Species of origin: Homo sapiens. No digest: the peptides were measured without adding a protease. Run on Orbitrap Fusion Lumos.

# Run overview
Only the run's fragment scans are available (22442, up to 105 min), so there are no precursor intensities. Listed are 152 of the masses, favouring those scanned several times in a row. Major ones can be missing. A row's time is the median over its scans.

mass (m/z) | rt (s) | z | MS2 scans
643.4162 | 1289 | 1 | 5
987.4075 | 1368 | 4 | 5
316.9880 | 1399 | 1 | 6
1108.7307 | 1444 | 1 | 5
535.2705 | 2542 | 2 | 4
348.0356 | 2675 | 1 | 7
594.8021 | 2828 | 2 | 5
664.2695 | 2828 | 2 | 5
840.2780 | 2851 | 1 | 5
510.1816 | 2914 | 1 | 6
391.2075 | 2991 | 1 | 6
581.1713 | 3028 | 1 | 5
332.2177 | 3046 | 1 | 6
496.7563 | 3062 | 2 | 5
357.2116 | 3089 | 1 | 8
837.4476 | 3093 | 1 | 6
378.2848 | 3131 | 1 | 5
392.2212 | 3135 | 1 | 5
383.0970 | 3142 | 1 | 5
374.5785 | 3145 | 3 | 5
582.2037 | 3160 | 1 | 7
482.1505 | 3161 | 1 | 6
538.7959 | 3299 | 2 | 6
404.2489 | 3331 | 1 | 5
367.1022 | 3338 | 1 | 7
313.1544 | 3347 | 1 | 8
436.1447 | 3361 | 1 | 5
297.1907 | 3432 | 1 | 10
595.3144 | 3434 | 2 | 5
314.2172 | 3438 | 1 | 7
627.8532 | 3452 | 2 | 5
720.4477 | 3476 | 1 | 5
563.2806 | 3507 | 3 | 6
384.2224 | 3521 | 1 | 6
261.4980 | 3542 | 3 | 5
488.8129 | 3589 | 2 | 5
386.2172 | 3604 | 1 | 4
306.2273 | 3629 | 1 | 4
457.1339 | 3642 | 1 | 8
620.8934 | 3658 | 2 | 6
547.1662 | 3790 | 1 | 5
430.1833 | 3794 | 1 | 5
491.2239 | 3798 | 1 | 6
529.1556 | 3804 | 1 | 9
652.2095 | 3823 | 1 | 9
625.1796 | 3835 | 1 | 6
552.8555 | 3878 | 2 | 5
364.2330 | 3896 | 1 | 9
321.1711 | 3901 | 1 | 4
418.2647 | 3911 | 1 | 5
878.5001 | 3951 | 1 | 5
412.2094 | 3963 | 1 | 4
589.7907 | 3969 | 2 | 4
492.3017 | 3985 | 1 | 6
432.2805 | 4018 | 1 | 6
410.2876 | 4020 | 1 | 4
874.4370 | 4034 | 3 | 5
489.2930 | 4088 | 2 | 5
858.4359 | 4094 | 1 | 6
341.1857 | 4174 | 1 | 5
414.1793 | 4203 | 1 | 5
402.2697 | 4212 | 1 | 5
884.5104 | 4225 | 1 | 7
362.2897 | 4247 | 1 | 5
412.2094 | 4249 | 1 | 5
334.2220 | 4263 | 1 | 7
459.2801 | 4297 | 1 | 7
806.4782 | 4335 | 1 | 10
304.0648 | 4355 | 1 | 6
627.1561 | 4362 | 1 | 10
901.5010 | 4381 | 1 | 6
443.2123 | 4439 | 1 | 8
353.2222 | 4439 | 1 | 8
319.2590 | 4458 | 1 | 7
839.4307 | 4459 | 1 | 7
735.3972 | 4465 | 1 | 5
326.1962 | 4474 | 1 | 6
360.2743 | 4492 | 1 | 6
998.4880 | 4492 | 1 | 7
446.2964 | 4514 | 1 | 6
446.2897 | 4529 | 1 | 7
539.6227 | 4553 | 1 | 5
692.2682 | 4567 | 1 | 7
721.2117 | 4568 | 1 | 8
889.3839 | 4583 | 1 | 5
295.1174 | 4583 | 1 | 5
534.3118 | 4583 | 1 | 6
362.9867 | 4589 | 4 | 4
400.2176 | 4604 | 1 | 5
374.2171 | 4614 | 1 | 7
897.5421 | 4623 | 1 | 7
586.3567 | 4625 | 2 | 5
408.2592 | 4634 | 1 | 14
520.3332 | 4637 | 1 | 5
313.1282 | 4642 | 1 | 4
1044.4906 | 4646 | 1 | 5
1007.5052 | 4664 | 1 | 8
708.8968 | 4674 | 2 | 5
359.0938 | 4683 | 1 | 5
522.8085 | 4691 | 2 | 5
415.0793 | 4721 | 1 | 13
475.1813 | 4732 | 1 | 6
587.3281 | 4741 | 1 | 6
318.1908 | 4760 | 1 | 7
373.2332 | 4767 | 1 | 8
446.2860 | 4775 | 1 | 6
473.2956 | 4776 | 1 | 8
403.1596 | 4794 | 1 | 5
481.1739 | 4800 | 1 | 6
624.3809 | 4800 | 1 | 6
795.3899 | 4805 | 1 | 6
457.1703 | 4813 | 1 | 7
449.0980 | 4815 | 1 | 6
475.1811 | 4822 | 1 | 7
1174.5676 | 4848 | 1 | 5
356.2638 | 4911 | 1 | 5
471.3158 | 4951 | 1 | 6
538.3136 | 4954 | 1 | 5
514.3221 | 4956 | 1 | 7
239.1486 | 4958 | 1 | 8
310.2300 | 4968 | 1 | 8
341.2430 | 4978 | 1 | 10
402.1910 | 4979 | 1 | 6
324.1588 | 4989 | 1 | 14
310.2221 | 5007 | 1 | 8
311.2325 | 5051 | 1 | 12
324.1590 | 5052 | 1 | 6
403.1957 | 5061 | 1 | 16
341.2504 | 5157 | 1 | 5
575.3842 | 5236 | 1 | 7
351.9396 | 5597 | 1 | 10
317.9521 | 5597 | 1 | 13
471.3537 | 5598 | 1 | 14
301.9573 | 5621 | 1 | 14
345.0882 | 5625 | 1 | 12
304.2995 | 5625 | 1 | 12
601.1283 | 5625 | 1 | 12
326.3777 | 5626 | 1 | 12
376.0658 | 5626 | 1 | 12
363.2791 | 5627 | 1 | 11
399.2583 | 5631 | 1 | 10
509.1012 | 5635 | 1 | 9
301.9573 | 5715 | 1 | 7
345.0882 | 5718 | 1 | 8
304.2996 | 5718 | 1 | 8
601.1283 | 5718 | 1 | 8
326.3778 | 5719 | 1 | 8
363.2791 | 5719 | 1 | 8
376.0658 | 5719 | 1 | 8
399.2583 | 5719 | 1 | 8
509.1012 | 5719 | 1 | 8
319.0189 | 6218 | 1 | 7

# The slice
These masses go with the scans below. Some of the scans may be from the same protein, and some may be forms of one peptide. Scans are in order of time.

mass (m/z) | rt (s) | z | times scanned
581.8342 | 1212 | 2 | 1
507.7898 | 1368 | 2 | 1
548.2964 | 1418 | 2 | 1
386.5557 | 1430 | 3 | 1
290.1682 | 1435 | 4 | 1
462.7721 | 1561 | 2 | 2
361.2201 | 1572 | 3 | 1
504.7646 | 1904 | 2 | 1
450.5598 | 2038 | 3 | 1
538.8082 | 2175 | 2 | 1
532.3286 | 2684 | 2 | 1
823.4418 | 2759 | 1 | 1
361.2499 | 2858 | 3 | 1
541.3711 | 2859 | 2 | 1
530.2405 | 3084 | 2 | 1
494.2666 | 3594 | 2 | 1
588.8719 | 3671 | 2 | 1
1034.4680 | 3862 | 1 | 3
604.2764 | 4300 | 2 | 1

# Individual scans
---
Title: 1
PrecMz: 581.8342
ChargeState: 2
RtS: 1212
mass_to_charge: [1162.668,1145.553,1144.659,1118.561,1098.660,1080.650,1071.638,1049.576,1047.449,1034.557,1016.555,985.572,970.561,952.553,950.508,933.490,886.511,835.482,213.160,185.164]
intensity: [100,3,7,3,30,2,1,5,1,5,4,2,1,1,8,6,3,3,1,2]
Assigned peaks:
| m/z | ion |
|---|---|
| 185.164 | a2 |
| 213.160 | b2 |
| 835.482 | y6 |
| 886.511 | y7-CH4SO |
| 933.490 | y7-NH3 |
| 950.508 | y7 |
| 952.553 | b8-CH4SO |
| 985.572 | y8-CH4SO |
| 1016.555 | b8 |
| 1049.576 | y8 |
| 1162.668 | precursor |
Best hit: IVDEKM(ox)RKK
How sure: 99%

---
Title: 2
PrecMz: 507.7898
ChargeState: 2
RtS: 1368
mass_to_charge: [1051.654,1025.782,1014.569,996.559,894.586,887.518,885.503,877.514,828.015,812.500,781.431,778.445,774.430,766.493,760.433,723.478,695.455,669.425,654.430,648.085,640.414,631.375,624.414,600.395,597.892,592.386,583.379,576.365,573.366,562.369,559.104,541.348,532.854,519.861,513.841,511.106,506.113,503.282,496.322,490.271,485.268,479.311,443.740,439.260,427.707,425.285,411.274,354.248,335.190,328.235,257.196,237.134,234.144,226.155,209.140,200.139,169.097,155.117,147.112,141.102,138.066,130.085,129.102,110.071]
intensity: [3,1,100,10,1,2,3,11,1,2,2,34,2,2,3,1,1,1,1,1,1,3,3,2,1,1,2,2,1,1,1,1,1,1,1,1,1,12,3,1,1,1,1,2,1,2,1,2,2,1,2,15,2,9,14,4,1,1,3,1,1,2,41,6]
Assigned peaks:
| m/z | ion |
|---|---|
| 110.071 | H immonium |
| 129.102 | y1-H2O |
| 130.085 | y1-NH3 |
| 147.112 | y1 |
| 209.140 | a2 |
| 234.144 | y2 |
| 237.134 | b2 |
| 335.190 | y3 |
| 439.260 | y8++ |
| 485.268 | y5-H2O |
| 503.282 | y5 |
| 631.375 | y6 |
| 760.433 | y7-H2O |
| 778.445 | y7 |
| 781.431 | b7 |
| 877.514 | y8 |
| 1014.569 | precursor |
Best hit: HVFKPATSK
How sure: 99%

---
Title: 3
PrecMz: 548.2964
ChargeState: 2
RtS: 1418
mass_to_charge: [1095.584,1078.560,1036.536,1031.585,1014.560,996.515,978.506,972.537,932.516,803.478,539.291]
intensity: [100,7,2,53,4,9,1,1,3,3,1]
Assigned peaks:
| m/z | ion |
|---|---|
| 539.291 | precursor-H2O++ |
| 978.506 | b8 |
| 1095.584 | precursor |
Best hit: RPRHQGVM(ox)V
How sure: 60%

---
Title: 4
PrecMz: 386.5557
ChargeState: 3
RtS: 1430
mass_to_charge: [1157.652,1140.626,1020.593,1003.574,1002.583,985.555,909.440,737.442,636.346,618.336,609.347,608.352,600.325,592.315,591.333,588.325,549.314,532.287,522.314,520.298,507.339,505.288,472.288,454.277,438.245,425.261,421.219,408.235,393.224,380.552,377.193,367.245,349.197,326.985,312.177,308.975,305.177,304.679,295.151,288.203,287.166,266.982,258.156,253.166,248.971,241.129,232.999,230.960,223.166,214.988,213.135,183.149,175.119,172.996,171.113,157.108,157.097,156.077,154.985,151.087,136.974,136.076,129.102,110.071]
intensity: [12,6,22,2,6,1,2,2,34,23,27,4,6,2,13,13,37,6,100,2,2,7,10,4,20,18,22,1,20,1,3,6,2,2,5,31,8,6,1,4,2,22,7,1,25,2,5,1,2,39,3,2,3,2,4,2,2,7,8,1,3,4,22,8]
Assigned peaks:
| m/z | ion |
|---|---|
| 110.071 | H immonium |
| 136.076 | Y immonium |
| 156.077 | y1 |
| 213.135 | y3++ |
| 241.129 | b2-NH3 |
| 258.156 | b2 |
| 295.151 | y2-NH3 |
| 305.177 | y5++ |
| 312.177 | y2 |
| 367.245 | int PLR |
| 380.552 | precursor-H2O+++ |
| 393.224 | a3 |
| 408.235 | y3-NH3 |
| 421.219 | b3 |
| 425.261 | y3 |
| 454.277 | int SPLR |
| 505.288 | y4-NH3 |
| 522.314 | y4 |
| 532.287 | b4-NH3 |
| 549.314 | b4 |
| 591.333 | y5-H2O |
| 592.315 | y5-NH3 |
| 608.352 | a5 |
| 609.347 | y5 |
| 618.336 | b5-H2O |
| 636.346 | b5 |
| 737.442 | y6 |
| 985.555 | b8-NH3 |
| 1002.583 | b8 |
| 1157.652 | precursor |
Best hit: RTYKSPLRH
How sure: 99%

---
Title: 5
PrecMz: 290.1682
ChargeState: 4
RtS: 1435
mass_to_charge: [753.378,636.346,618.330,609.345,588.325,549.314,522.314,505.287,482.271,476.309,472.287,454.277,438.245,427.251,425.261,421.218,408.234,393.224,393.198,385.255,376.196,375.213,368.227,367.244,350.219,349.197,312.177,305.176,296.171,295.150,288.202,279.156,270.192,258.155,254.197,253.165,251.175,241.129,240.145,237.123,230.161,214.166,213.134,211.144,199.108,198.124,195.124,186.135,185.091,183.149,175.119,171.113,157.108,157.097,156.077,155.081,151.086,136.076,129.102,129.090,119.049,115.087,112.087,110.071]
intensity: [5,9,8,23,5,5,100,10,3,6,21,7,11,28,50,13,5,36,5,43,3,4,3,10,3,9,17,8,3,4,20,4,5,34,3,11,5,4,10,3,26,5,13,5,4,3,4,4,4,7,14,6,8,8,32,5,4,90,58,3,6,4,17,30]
The same neutral mass as scan 4, in a different charge state and at about the same time. Recurring here: scan 4's b5, y1, y2, y3, y3++, y4, y5 and y5++.
Assigned peaks:
| m/z | ion |
|---|---|
| 110.071 | H immonium |
| 112.087 | R-NH3 immonium |
| 136.076 | Y immonium |
| 156.077 | y1 |
| 157.097 | int SP-CO |
| 183.149 | int PL-CO |
| 185.091 | int SP |
| 211.144 | int PL |
| 213.134 | y3++ |
| 230.161 | a2 |
| 240.145 | b2-H2O |
| 241.129 | b2-NH3 |
| 258.155 | b2 |
| 270.192 | int LR |
| 295.150 | y2-NH3 |
| 296.171 | y5-H2O++ |
| 305.176 | y5++ |
| 312.177 | y2 |
| 367.244 | int PLR |
| 393.224 | a3 |
| 408.234 | y3-NH3 |
| 421.218 | b3 |
| 425.261 | y3 |
| 454.277 | int SPLR |
| 505.287 | y4-NH3 |
| 522.314 | y4 |
| 549.314 | b4 |
| 609.345 | y5 |
| 618.330 | b5-H2O |
| 636.346 | b5 |
Best hit: RTYKSPLRH
How sure: 99%

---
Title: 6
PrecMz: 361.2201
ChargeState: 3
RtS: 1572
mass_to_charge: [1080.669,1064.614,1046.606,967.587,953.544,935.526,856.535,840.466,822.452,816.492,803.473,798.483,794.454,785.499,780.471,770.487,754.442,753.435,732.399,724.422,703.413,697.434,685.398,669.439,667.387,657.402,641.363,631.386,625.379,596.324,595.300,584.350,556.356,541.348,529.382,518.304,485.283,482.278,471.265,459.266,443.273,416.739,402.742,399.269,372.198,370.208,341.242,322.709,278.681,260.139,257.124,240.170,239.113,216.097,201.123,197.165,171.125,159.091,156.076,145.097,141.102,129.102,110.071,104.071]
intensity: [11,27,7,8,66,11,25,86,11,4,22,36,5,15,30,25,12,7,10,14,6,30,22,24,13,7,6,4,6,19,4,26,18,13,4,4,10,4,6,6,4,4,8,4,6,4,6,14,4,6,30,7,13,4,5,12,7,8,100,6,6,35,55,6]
Assigned peaks:
| m/z | ion |
|---|---|
| 110.071 | H immonium |
| 156.076 | y1 |
| 239.113 | y2-H2O |
| 257.124 | y2 |
| 370.208 | y3 |
| 372.198 | int SQR |
| 471.265 | int SQRV |
| 485.283 | int LSQR |
| 625.379 | y5 |
| 753.435 | y6 |
| 822.452 | y7-H2O |
| 840.466 | y7 |
| 953.544 | y8 |
Best hit: KLSQRVITH
How sure: 99%

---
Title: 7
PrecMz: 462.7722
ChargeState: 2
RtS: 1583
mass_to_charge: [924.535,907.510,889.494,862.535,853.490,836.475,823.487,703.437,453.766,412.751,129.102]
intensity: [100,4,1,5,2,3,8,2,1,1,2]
Assigned peaks:
| m/z | ion |
|---|---|
| 453.766 | precursor-H2O++ |
| 836.475 | y8-NH3 |
| 853.490 | y8 |
| 924.535 | precursor |
Best hit: APRRPGIGT
How sure: 60%

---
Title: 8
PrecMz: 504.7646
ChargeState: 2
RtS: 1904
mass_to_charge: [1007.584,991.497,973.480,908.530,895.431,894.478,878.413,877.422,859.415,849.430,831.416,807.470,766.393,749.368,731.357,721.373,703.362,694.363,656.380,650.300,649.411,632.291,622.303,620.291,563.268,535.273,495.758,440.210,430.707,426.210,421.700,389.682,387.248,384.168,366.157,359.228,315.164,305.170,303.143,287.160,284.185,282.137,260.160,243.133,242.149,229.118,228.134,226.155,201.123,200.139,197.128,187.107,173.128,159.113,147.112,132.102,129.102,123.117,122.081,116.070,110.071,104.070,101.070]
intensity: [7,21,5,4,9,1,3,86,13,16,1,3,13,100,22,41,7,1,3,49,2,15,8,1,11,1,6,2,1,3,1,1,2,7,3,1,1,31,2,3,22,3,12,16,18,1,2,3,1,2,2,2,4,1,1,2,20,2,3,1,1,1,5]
Assigned peaks:
| m/z | ion |
|---|---|
| 101.070 | Q immonium |
| 110.071 | H immonium |
| 132.102 | y1 |
| 159.113 | int SV-CO |
| 187.107 | int SV |
| 200.139 | int VQ-CO |
| 228.134 | int VQ |
| 242.149 | y2-H2O |
| 243.133 | y2-NH3 |
| 260.160 | y2 |
| 282.137 | b5++ |
| 315.164 | int SVQ |
| 359.228 | y3 |
| 426.210 | b4 |
| 430.707 | b8-NH3++ |
| 495.758 | precursor-H2O++ |
| 535.273 | a5 |
| 563.268 | b5 |
| 622.303 | a6 |
| 632.291 | b6-H2O |
| 650.300 | b6 |
| 721.373 | a7 |
| 731.357 | b7-H2O |
| 749.368 | b7 |
| 849.430 | a8 |
| 859.415 | b8-H2O |
| 877.422 | b8 |
Best hit: GPRDHSVQL
How sure: 99%

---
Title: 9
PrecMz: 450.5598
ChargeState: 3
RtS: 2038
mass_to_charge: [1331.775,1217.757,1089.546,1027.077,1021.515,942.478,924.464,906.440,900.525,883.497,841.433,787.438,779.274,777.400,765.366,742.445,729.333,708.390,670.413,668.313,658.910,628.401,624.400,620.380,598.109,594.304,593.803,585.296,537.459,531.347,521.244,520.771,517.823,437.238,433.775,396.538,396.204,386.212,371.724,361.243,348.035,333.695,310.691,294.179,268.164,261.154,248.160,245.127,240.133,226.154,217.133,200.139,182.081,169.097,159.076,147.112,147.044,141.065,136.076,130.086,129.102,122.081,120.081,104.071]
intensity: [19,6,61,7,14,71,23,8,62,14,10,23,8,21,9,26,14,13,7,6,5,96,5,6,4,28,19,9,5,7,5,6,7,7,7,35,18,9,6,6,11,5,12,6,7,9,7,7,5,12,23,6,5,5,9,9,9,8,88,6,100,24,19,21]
Assigned peaks: no ion series assigned
Best hit: unassigned

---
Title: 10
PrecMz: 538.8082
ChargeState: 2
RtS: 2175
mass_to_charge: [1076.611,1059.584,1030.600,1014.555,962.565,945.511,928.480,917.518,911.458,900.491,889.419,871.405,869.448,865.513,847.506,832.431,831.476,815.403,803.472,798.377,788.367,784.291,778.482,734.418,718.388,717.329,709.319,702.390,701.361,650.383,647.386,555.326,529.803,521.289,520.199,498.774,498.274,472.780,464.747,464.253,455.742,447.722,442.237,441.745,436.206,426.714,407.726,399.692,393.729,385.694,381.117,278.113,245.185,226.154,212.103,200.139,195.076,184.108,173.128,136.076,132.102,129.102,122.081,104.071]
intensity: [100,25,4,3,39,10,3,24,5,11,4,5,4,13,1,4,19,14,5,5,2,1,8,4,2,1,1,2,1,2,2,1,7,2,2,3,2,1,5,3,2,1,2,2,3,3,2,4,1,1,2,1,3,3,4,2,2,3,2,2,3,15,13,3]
Assigned peaks:
| m/z | ion |
|---|---|
| 132.102 | y1 |
| 136.076 | Y immonium |
| 184.108 | a2 |
| 195.076 | b2-NH3 |
| 212.103 | b2 |
| 245.185 | y2 |
| 464.253 | b8-H2O++ |
| 464.747 | b8-NH3++ |
| 472.780 | y8-H2O++ |
| 529.803 | precursor-H2O++ |
| 555.326 | b5 |
| 650.383 | y5 |
| 701.361 | b6-NH3 |
| 718.388 | b6 |
| 778.482 | y6 |
| 815.403 | b7-NH3 |
| 832.431 | b7 |
| 847.506 | y7-H2O |
| 865.513 | y7 |
| 917.518 | a8 |
| 928.480 | b8-NH3 |
| 945.511 | b8 |
| 962.565 | y8 |
| 1076.611 | precursor |
Best hit: NPSKKYNIL
How sure: 99%

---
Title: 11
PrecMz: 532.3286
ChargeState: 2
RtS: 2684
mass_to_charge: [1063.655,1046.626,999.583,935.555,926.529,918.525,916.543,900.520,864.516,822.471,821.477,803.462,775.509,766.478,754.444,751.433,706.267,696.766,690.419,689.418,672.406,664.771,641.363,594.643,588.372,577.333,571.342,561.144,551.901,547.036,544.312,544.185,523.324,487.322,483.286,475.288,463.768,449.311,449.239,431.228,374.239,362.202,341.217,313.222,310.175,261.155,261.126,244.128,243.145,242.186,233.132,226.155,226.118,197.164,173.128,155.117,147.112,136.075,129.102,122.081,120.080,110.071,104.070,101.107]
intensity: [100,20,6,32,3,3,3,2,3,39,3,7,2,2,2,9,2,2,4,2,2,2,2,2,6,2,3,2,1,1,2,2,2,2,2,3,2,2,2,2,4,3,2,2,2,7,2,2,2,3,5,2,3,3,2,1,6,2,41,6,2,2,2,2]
Assigned peaks:
| m/z | ion |
|---|---|
| 101.107 | a1 |
| 129.102 | y1-H2O |
| 136.075 | Y immonium |
| 147.112 | y1 |
| 242.186 | b2 |
| 243.145 | y2-H2O |
| 244.128 | y2-NH3 |
| 261.155 | y2 |
| 313.222 | b3 |
| 341.217 | int LLN |
| 374.239 | y3 |
| 449.239 | int LAYT |
| 487.322 | y4 |
| 523.324 | precursor-H2O++ |
| 571.342 | y5-NH3 |
| 577.333 | b5 |
| 588.372 | y5 |
| 672.406 | b6-H2O |
| 690.419 | b6 |
| 751.433 | y6 |
| 822.471 | y7 |
| 900.520 | b8-NH3 |
| 918.525 | y8-NH3 |
| 935.555 | y8 |
| 1063.655 | precursor |
Best hit: KLAYTLLNK
How sure: 99%

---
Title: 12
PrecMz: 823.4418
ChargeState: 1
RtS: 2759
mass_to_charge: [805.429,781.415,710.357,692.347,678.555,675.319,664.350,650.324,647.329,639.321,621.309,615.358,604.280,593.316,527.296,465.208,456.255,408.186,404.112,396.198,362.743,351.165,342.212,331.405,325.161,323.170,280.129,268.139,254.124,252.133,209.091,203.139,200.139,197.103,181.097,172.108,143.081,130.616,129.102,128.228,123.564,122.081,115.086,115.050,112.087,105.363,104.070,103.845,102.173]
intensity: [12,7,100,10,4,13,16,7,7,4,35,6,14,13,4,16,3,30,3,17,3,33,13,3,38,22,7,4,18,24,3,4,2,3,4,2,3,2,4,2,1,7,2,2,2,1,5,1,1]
Assigned peaks:
| m/z | ion |
|---|---|
| 112.087 | R-NH3 immonium |
| 115.050 | int GG |
| 115.086 | int AA-CO |
| 143.081 | int AA |
| 181.097 | a2 |
| 203.139 | y2 |
| 209.091 | b2 |
| 252.133 | a3 |
| 280.129 | b3 |
| 323.170 | a4 |
| 351.165 | b4 |
| 408.186 | b5 |
| 456.255 | y5-NH3 |
| 465.208 | b6 |
| 527.296 | y6-NH3 |
| 593.316 | a7 |
| 604.280 | b7-NH3 |
| 615.358 | y7 |
| 621.309 | b7 |
| 664.350 | a8 |
| 675.319 | b8-NH3 |
| 692.347 | b8 |
| 805.429 | precursor-H2O |
Best hit: (pyro)-QPAAGGRAL
How sure: 99%

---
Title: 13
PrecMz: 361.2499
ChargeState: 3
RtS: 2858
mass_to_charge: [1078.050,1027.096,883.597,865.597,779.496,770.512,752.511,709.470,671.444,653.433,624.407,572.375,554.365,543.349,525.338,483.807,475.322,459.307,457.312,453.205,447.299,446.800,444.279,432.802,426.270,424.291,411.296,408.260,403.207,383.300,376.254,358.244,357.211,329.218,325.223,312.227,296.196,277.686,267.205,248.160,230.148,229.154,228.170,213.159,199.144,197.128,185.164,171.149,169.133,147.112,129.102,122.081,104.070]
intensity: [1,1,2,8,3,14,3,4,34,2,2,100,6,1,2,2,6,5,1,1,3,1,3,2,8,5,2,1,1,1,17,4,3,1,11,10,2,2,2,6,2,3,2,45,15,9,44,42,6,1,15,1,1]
Assigned peaks:
| m/z | ion |
|---|---|
| 129.102 | y1-H2O |
| 147.112 | y1 |
| 169.133 | int VP-CO |
| 171.149 | a2 |
| 185.164 | int VL-CO |
| 197.128 | int VP |
| 199.144 | b2 |
| 213.159 | int VL |
| 228.170 | int VK |
| 230.148 | y2-H2O |
| 248.160 | y2 |
| 277.686 | y5-H2O++ |
| 296.196 | int VVP |
| 312.227 | b3 |
| 325.223 | int PVK |
| 329.218 | int VKT |
| 358.244 | y3-H2O |
| 376.254 | y3 |
| 383.300 | a4 |
| 411.296 | b4 |
| 424.291 | int VPVK |
| 426.270 | int PVKT |
| 457.312 | y4-H2O |
| 459.307 | b9-H2O++ |
| 475.322 | y4 |
| 554.365 | y5-H2O |
| 572.375 | y5 |
| 653.433 | y6-H2O |
| 671.444 | y6 |
| 770.512 | y7 |
| 883.597 | y8 |
Best hit: VVLVVPVKTK
How sure: 99%

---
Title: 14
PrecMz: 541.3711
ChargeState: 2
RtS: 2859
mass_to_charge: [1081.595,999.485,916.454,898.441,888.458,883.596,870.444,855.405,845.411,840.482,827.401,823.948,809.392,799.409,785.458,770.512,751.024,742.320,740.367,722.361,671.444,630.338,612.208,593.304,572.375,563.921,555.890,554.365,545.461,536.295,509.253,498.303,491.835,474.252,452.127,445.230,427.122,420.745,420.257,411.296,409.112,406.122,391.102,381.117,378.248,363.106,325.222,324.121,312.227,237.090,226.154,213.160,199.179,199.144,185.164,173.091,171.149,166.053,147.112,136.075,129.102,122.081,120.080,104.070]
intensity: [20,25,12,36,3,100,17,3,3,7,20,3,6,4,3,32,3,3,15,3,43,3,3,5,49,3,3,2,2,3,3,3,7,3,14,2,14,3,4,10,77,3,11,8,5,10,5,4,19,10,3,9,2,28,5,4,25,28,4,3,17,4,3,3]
The same neutral mass as scan 13, in a different charge state and at about the same time. Recurring here: that scan's b2, b3, b4, y1, y5, y6, y7 and y8.
Assigned peaks:
| m/z | ion |
|---|---|
| 129.102 | y1-H2O |
| 147.112 | y1 |
| 171.149 | a2 |
| 185.164 | int VL-CO |
| 199.144 | b2 |
| 213.160 | int VL |
| 312.227 | b3 |
| 325.222 | int PVK |
| 411.296 | b4 |
| 491.835 | y9++ |
| 554.365 | y5-H2O |
| 572.375 | y5 |
| 671.444 | y6 |
| 770.512 | y7 |
| 883.596 | y8 |
Best hit: VVLVVPVKTK
How sure: 99%

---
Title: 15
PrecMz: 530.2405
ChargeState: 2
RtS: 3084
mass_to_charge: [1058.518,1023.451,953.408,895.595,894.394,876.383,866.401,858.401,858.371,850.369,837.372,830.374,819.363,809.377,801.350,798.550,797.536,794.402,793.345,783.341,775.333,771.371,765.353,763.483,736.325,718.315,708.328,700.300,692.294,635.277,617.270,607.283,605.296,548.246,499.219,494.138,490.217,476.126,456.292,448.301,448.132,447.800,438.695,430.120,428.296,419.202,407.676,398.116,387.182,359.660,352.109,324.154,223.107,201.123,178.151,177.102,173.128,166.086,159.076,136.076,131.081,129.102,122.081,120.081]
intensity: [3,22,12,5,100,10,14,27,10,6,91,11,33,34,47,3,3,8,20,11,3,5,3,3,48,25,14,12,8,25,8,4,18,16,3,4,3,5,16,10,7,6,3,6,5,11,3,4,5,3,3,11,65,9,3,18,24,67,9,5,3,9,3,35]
Assigned peaks:
| m/z | ion |
|---|---|
| 120.081 | F immonium |
| 131.081 | int TG-CO |
| 159.076 | int TG |
| 166.086 | y1 |
| 223.107 | y2 |
| 324.154 | y3 |
| 359.660 | b6-H2O++ |
| 419.202 | b3 |
| 438.695 | b8-H2O++ |
| 548.246 | b4 |
| 607.283 | a5 |
| 617.270 | b5-H2O |
| 635.277 | b5 |
| 708.328 | a6 |
| 718.315 | b6-H2O |
| 736.325 | b6 |
| 809.377 | a7 |
| 819.363 | b7-H2O |
| 837.372 | b7 |
| 866.401 | a8 |
| 876.383 | b8-H2O |
| 894.394 | b8 |
Best hit: RFDESTTGF
How sure: 99%

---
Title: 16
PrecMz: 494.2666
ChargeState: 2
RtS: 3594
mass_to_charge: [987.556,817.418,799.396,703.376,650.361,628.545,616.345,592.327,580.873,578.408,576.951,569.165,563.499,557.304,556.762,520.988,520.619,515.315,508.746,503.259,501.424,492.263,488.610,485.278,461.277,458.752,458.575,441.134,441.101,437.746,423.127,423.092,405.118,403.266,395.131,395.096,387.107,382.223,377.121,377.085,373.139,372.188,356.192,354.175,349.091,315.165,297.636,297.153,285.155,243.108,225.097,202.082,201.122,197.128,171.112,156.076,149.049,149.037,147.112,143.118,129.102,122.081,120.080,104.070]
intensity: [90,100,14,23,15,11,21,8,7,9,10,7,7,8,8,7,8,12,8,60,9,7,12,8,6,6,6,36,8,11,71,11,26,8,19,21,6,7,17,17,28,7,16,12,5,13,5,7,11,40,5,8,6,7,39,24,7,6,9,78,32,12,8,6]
Assigned peaks:
| m/z | ion |
|---|---|
| 120.080 | F immonium |
| 143.118 | a2 |
| 156.076 | y1 |
| 171.112 | b2 |
| 201.122 | int SI |
| 202.082 | int NS |
| 225.097 | y2-H2O |
| 243.108 | y2 |
| 285.155 | b3 |
| 297.153 | int NSI-H2O |
| 315.165 | int NSI |
| 354.175 | b4-H2O |
| 356.192 | y3 |
| 372.188 | b4 |
| 458.752 | y8++ |
| 461.277 | int SIFL |
| 503.259 | y4 |
| 616.345 | y5 |
| 703.376 | y6 |
| 817.418 | y7 |
Best hit: AVNSIFLSH
How sure: 99%

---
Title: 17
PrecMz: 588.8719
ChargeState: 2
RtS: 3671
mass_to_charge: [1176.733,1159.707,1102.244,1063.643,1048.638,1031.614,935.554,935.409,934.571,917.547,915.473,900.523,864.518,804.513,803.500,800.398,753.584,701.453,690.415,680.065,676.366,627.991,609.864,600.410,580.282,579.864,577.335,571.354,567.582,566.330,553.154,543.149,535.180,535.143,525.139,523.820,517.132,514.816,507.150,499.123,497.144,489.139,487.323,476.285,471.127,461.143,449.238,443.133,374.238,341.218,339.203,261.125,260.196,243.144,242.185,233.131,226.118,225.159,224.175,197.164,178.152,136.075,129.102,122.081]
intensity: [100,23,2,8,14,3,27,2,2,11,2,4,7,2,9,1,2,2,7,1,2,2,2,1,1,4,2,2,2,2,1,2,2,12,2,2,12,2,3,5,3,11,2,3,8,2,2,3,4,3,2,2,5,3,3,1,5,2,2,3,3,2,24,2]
Against scan 11, the neutral mass is about 113.09 Da heavier. Recurring here: scan 11's b2, b5 and b6. Moved by the same mass: scan 11's y1 to 260.196 (y2 here), y2 to 374.238 (y3 here), y3 to 487.323 (y4 here), y4 to 600.410 (y5 here), y5 to 701.453 (y6 here).
Assigned peaks:
| m/z | ion |
|---|---|
| 136.075 | Y immonium |
| 224.175 | b2-H2O |
| 225.159 | b2-NH3 |
| 242.185 | b2 |
| 260.196 | y2 |
| 341.218 | int LLN |
| 374.238 | y3 |
| 449.238 | int LAYT |
| 476.285 | b4 |
| 487.323 | y4 |
| 577.335 | b5 |
| 579.864 | precursor-H2O++ |
| 600.410 | y5 |
| 690.415 | b6 |
| 701.453 | y6 |
| 803.500 | b7 |
| 864.518 | y7 |
| 900.523 | b8-NH3 |
| 917.547 | b8 |
| 935.554 | y8 |
| 1031.614 | y9-NH3 |
| 1048.638 | y9 |
| 1176.733 | precursor |
Best hit: KLAYTLLNKL
How sure: 99%

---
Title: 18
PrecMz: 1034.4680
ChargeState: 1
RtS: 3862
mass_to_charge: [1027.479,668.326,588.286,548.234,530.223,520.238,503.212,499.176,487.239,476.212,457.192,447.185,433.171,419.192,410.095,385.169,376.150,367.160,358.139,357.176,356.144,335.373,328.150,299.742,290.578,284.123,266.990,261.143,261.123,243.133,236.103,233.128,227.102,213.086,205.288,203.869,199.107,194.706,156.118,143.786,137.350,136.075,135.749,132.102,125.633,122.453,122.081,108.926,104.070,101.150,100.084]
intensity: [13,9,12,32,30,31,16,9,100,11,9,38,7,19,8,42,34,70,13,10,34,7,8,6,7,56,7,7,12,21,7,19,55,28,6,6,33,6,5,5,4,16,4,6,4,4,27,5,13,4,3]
Assigned peaks:
| m/z | ion |
|---|---|
| 132.102 | y1 |
| 136.075 | Y immonium |
| 233.128 | a2 |
| 243.133 | y2-H2O |
| 261.123 | b2 |
| 261.143 | y2 |
| 284.123 | int PDA |
| 328.150 | int TPE |
| 356.144 | int PEE |
| 376.150 | b3 |
| 385.169 | int PDAT |
| 419.192 | a4 |
| 447.185 | b4 |
| 457.192 | int TPEE |
| 487.239 | y4 |
| 520.238 | a5 |
| 530.223 | b5-H2O |
| 548.234 | b5 |
| 588.286 | y5 |
Best hit: YPDATPEEL
How sure: 99%

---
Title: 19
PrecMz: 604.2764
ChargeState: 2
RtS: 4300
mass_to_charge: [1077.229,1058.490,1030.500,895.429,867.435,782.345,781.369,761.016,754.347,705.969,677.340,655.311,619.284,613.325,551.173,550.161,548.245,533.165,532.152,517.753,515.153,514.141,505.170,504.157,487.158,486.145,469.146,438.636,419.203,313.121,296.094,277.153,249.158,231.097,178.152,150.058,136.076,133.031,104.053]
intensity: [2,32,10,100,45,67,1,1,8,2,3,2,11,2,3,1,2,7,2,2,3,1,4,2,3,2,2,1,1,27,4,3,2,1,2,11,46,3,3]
Assigned peaks:
| m/z | ion |
|---|---|
| 104.053 | M immonium |
| 136.076 | Y immonium |
| 150.058 | y1 |
| 249.158 | int YI-CO |
| 277.153 | int YI |
| 313.121 | y2 |
| 419.203 | b3 |
| 548.245 | b4 |
| 619.284 | b5 |
| 754.347 | a6 |
| 782.345 | b6 |
| 867.435 | a7 |
| 895.429 | b7 |
| 1030.500 | a8 |
| 1058.490 | b8 |
Best hit: RFDEAYIYM
How sure: 99%

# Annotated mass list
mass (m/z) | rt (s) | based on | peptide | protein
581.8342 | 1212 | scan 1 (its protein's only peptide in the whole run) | IVDEKM(ox)RKK | LARP1B (rests on one peptide)
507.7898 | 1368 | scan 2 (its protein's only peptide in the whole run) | HVFKPATSK | CMTR2 (rests on one peptide)
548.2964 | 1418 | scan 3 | RPRHQGVM(ox)V (uncertain) | ACTG1 (or a close relative), if the peptide is right
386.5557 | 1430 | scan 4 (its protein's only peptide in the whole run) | RTYKSPLRH | RTL6 (rests on one peptide)
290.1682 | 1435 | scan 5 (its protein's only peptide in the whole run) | RTYKSPLRH | RTL6 (rests on one peptide)
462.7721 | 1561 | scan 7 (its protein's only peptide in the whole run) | APRRPGIGT (uncertain) | AGO1, if the peptide is right (rests on one peptide)
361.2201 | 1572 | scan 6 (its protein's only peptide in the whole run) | KLSQRVITH | CD2 (rests on one peptide)
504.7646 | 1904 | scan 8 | GPRDHSVQL | BAZ1A
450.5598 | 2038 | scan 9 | unknown | -
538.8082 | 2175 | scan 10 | NPSKKYNIL | HNRNPUL1
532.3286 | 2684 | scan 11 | KLAYTLLNK | DIP2B (or a close relative)
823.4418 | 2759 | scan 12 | (pyro)-QPAAGGRAL | POLGARF
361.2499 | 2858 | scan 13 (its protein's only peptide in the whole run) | VVLVVPVKTK | XPNPEP1 (rests on one peptide)
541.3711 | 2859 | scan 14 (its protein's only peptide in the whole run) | VVLVVPVKTK | XPNPEP1 (rests on one peptide)
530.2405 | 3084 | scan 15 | RFDESTTGF | RGPD1 (or a close relative)
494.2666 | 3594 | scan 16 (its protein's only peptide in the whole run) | AVNSIFLSH | ADGRE5 (rests on one peptide)
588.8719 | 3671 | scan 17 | KLAYTLLNKL | DIP2B (or a close relative)
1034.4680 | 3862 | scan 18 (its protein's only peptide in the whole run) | YPDATPEEL | SYVN1 (rests on one peptide)
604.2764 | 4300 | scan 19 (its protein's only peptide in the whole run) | RFDEAYIYM | TTC19 (rests on one peptide)

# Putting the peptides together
- Scans 11 and 17: 2 peptides of Disco-interacting protein 2 homolog B (DIP2B, Q9P265). These scans cover residues 380-389 of its 1576 residues. Each could also come from a close relative.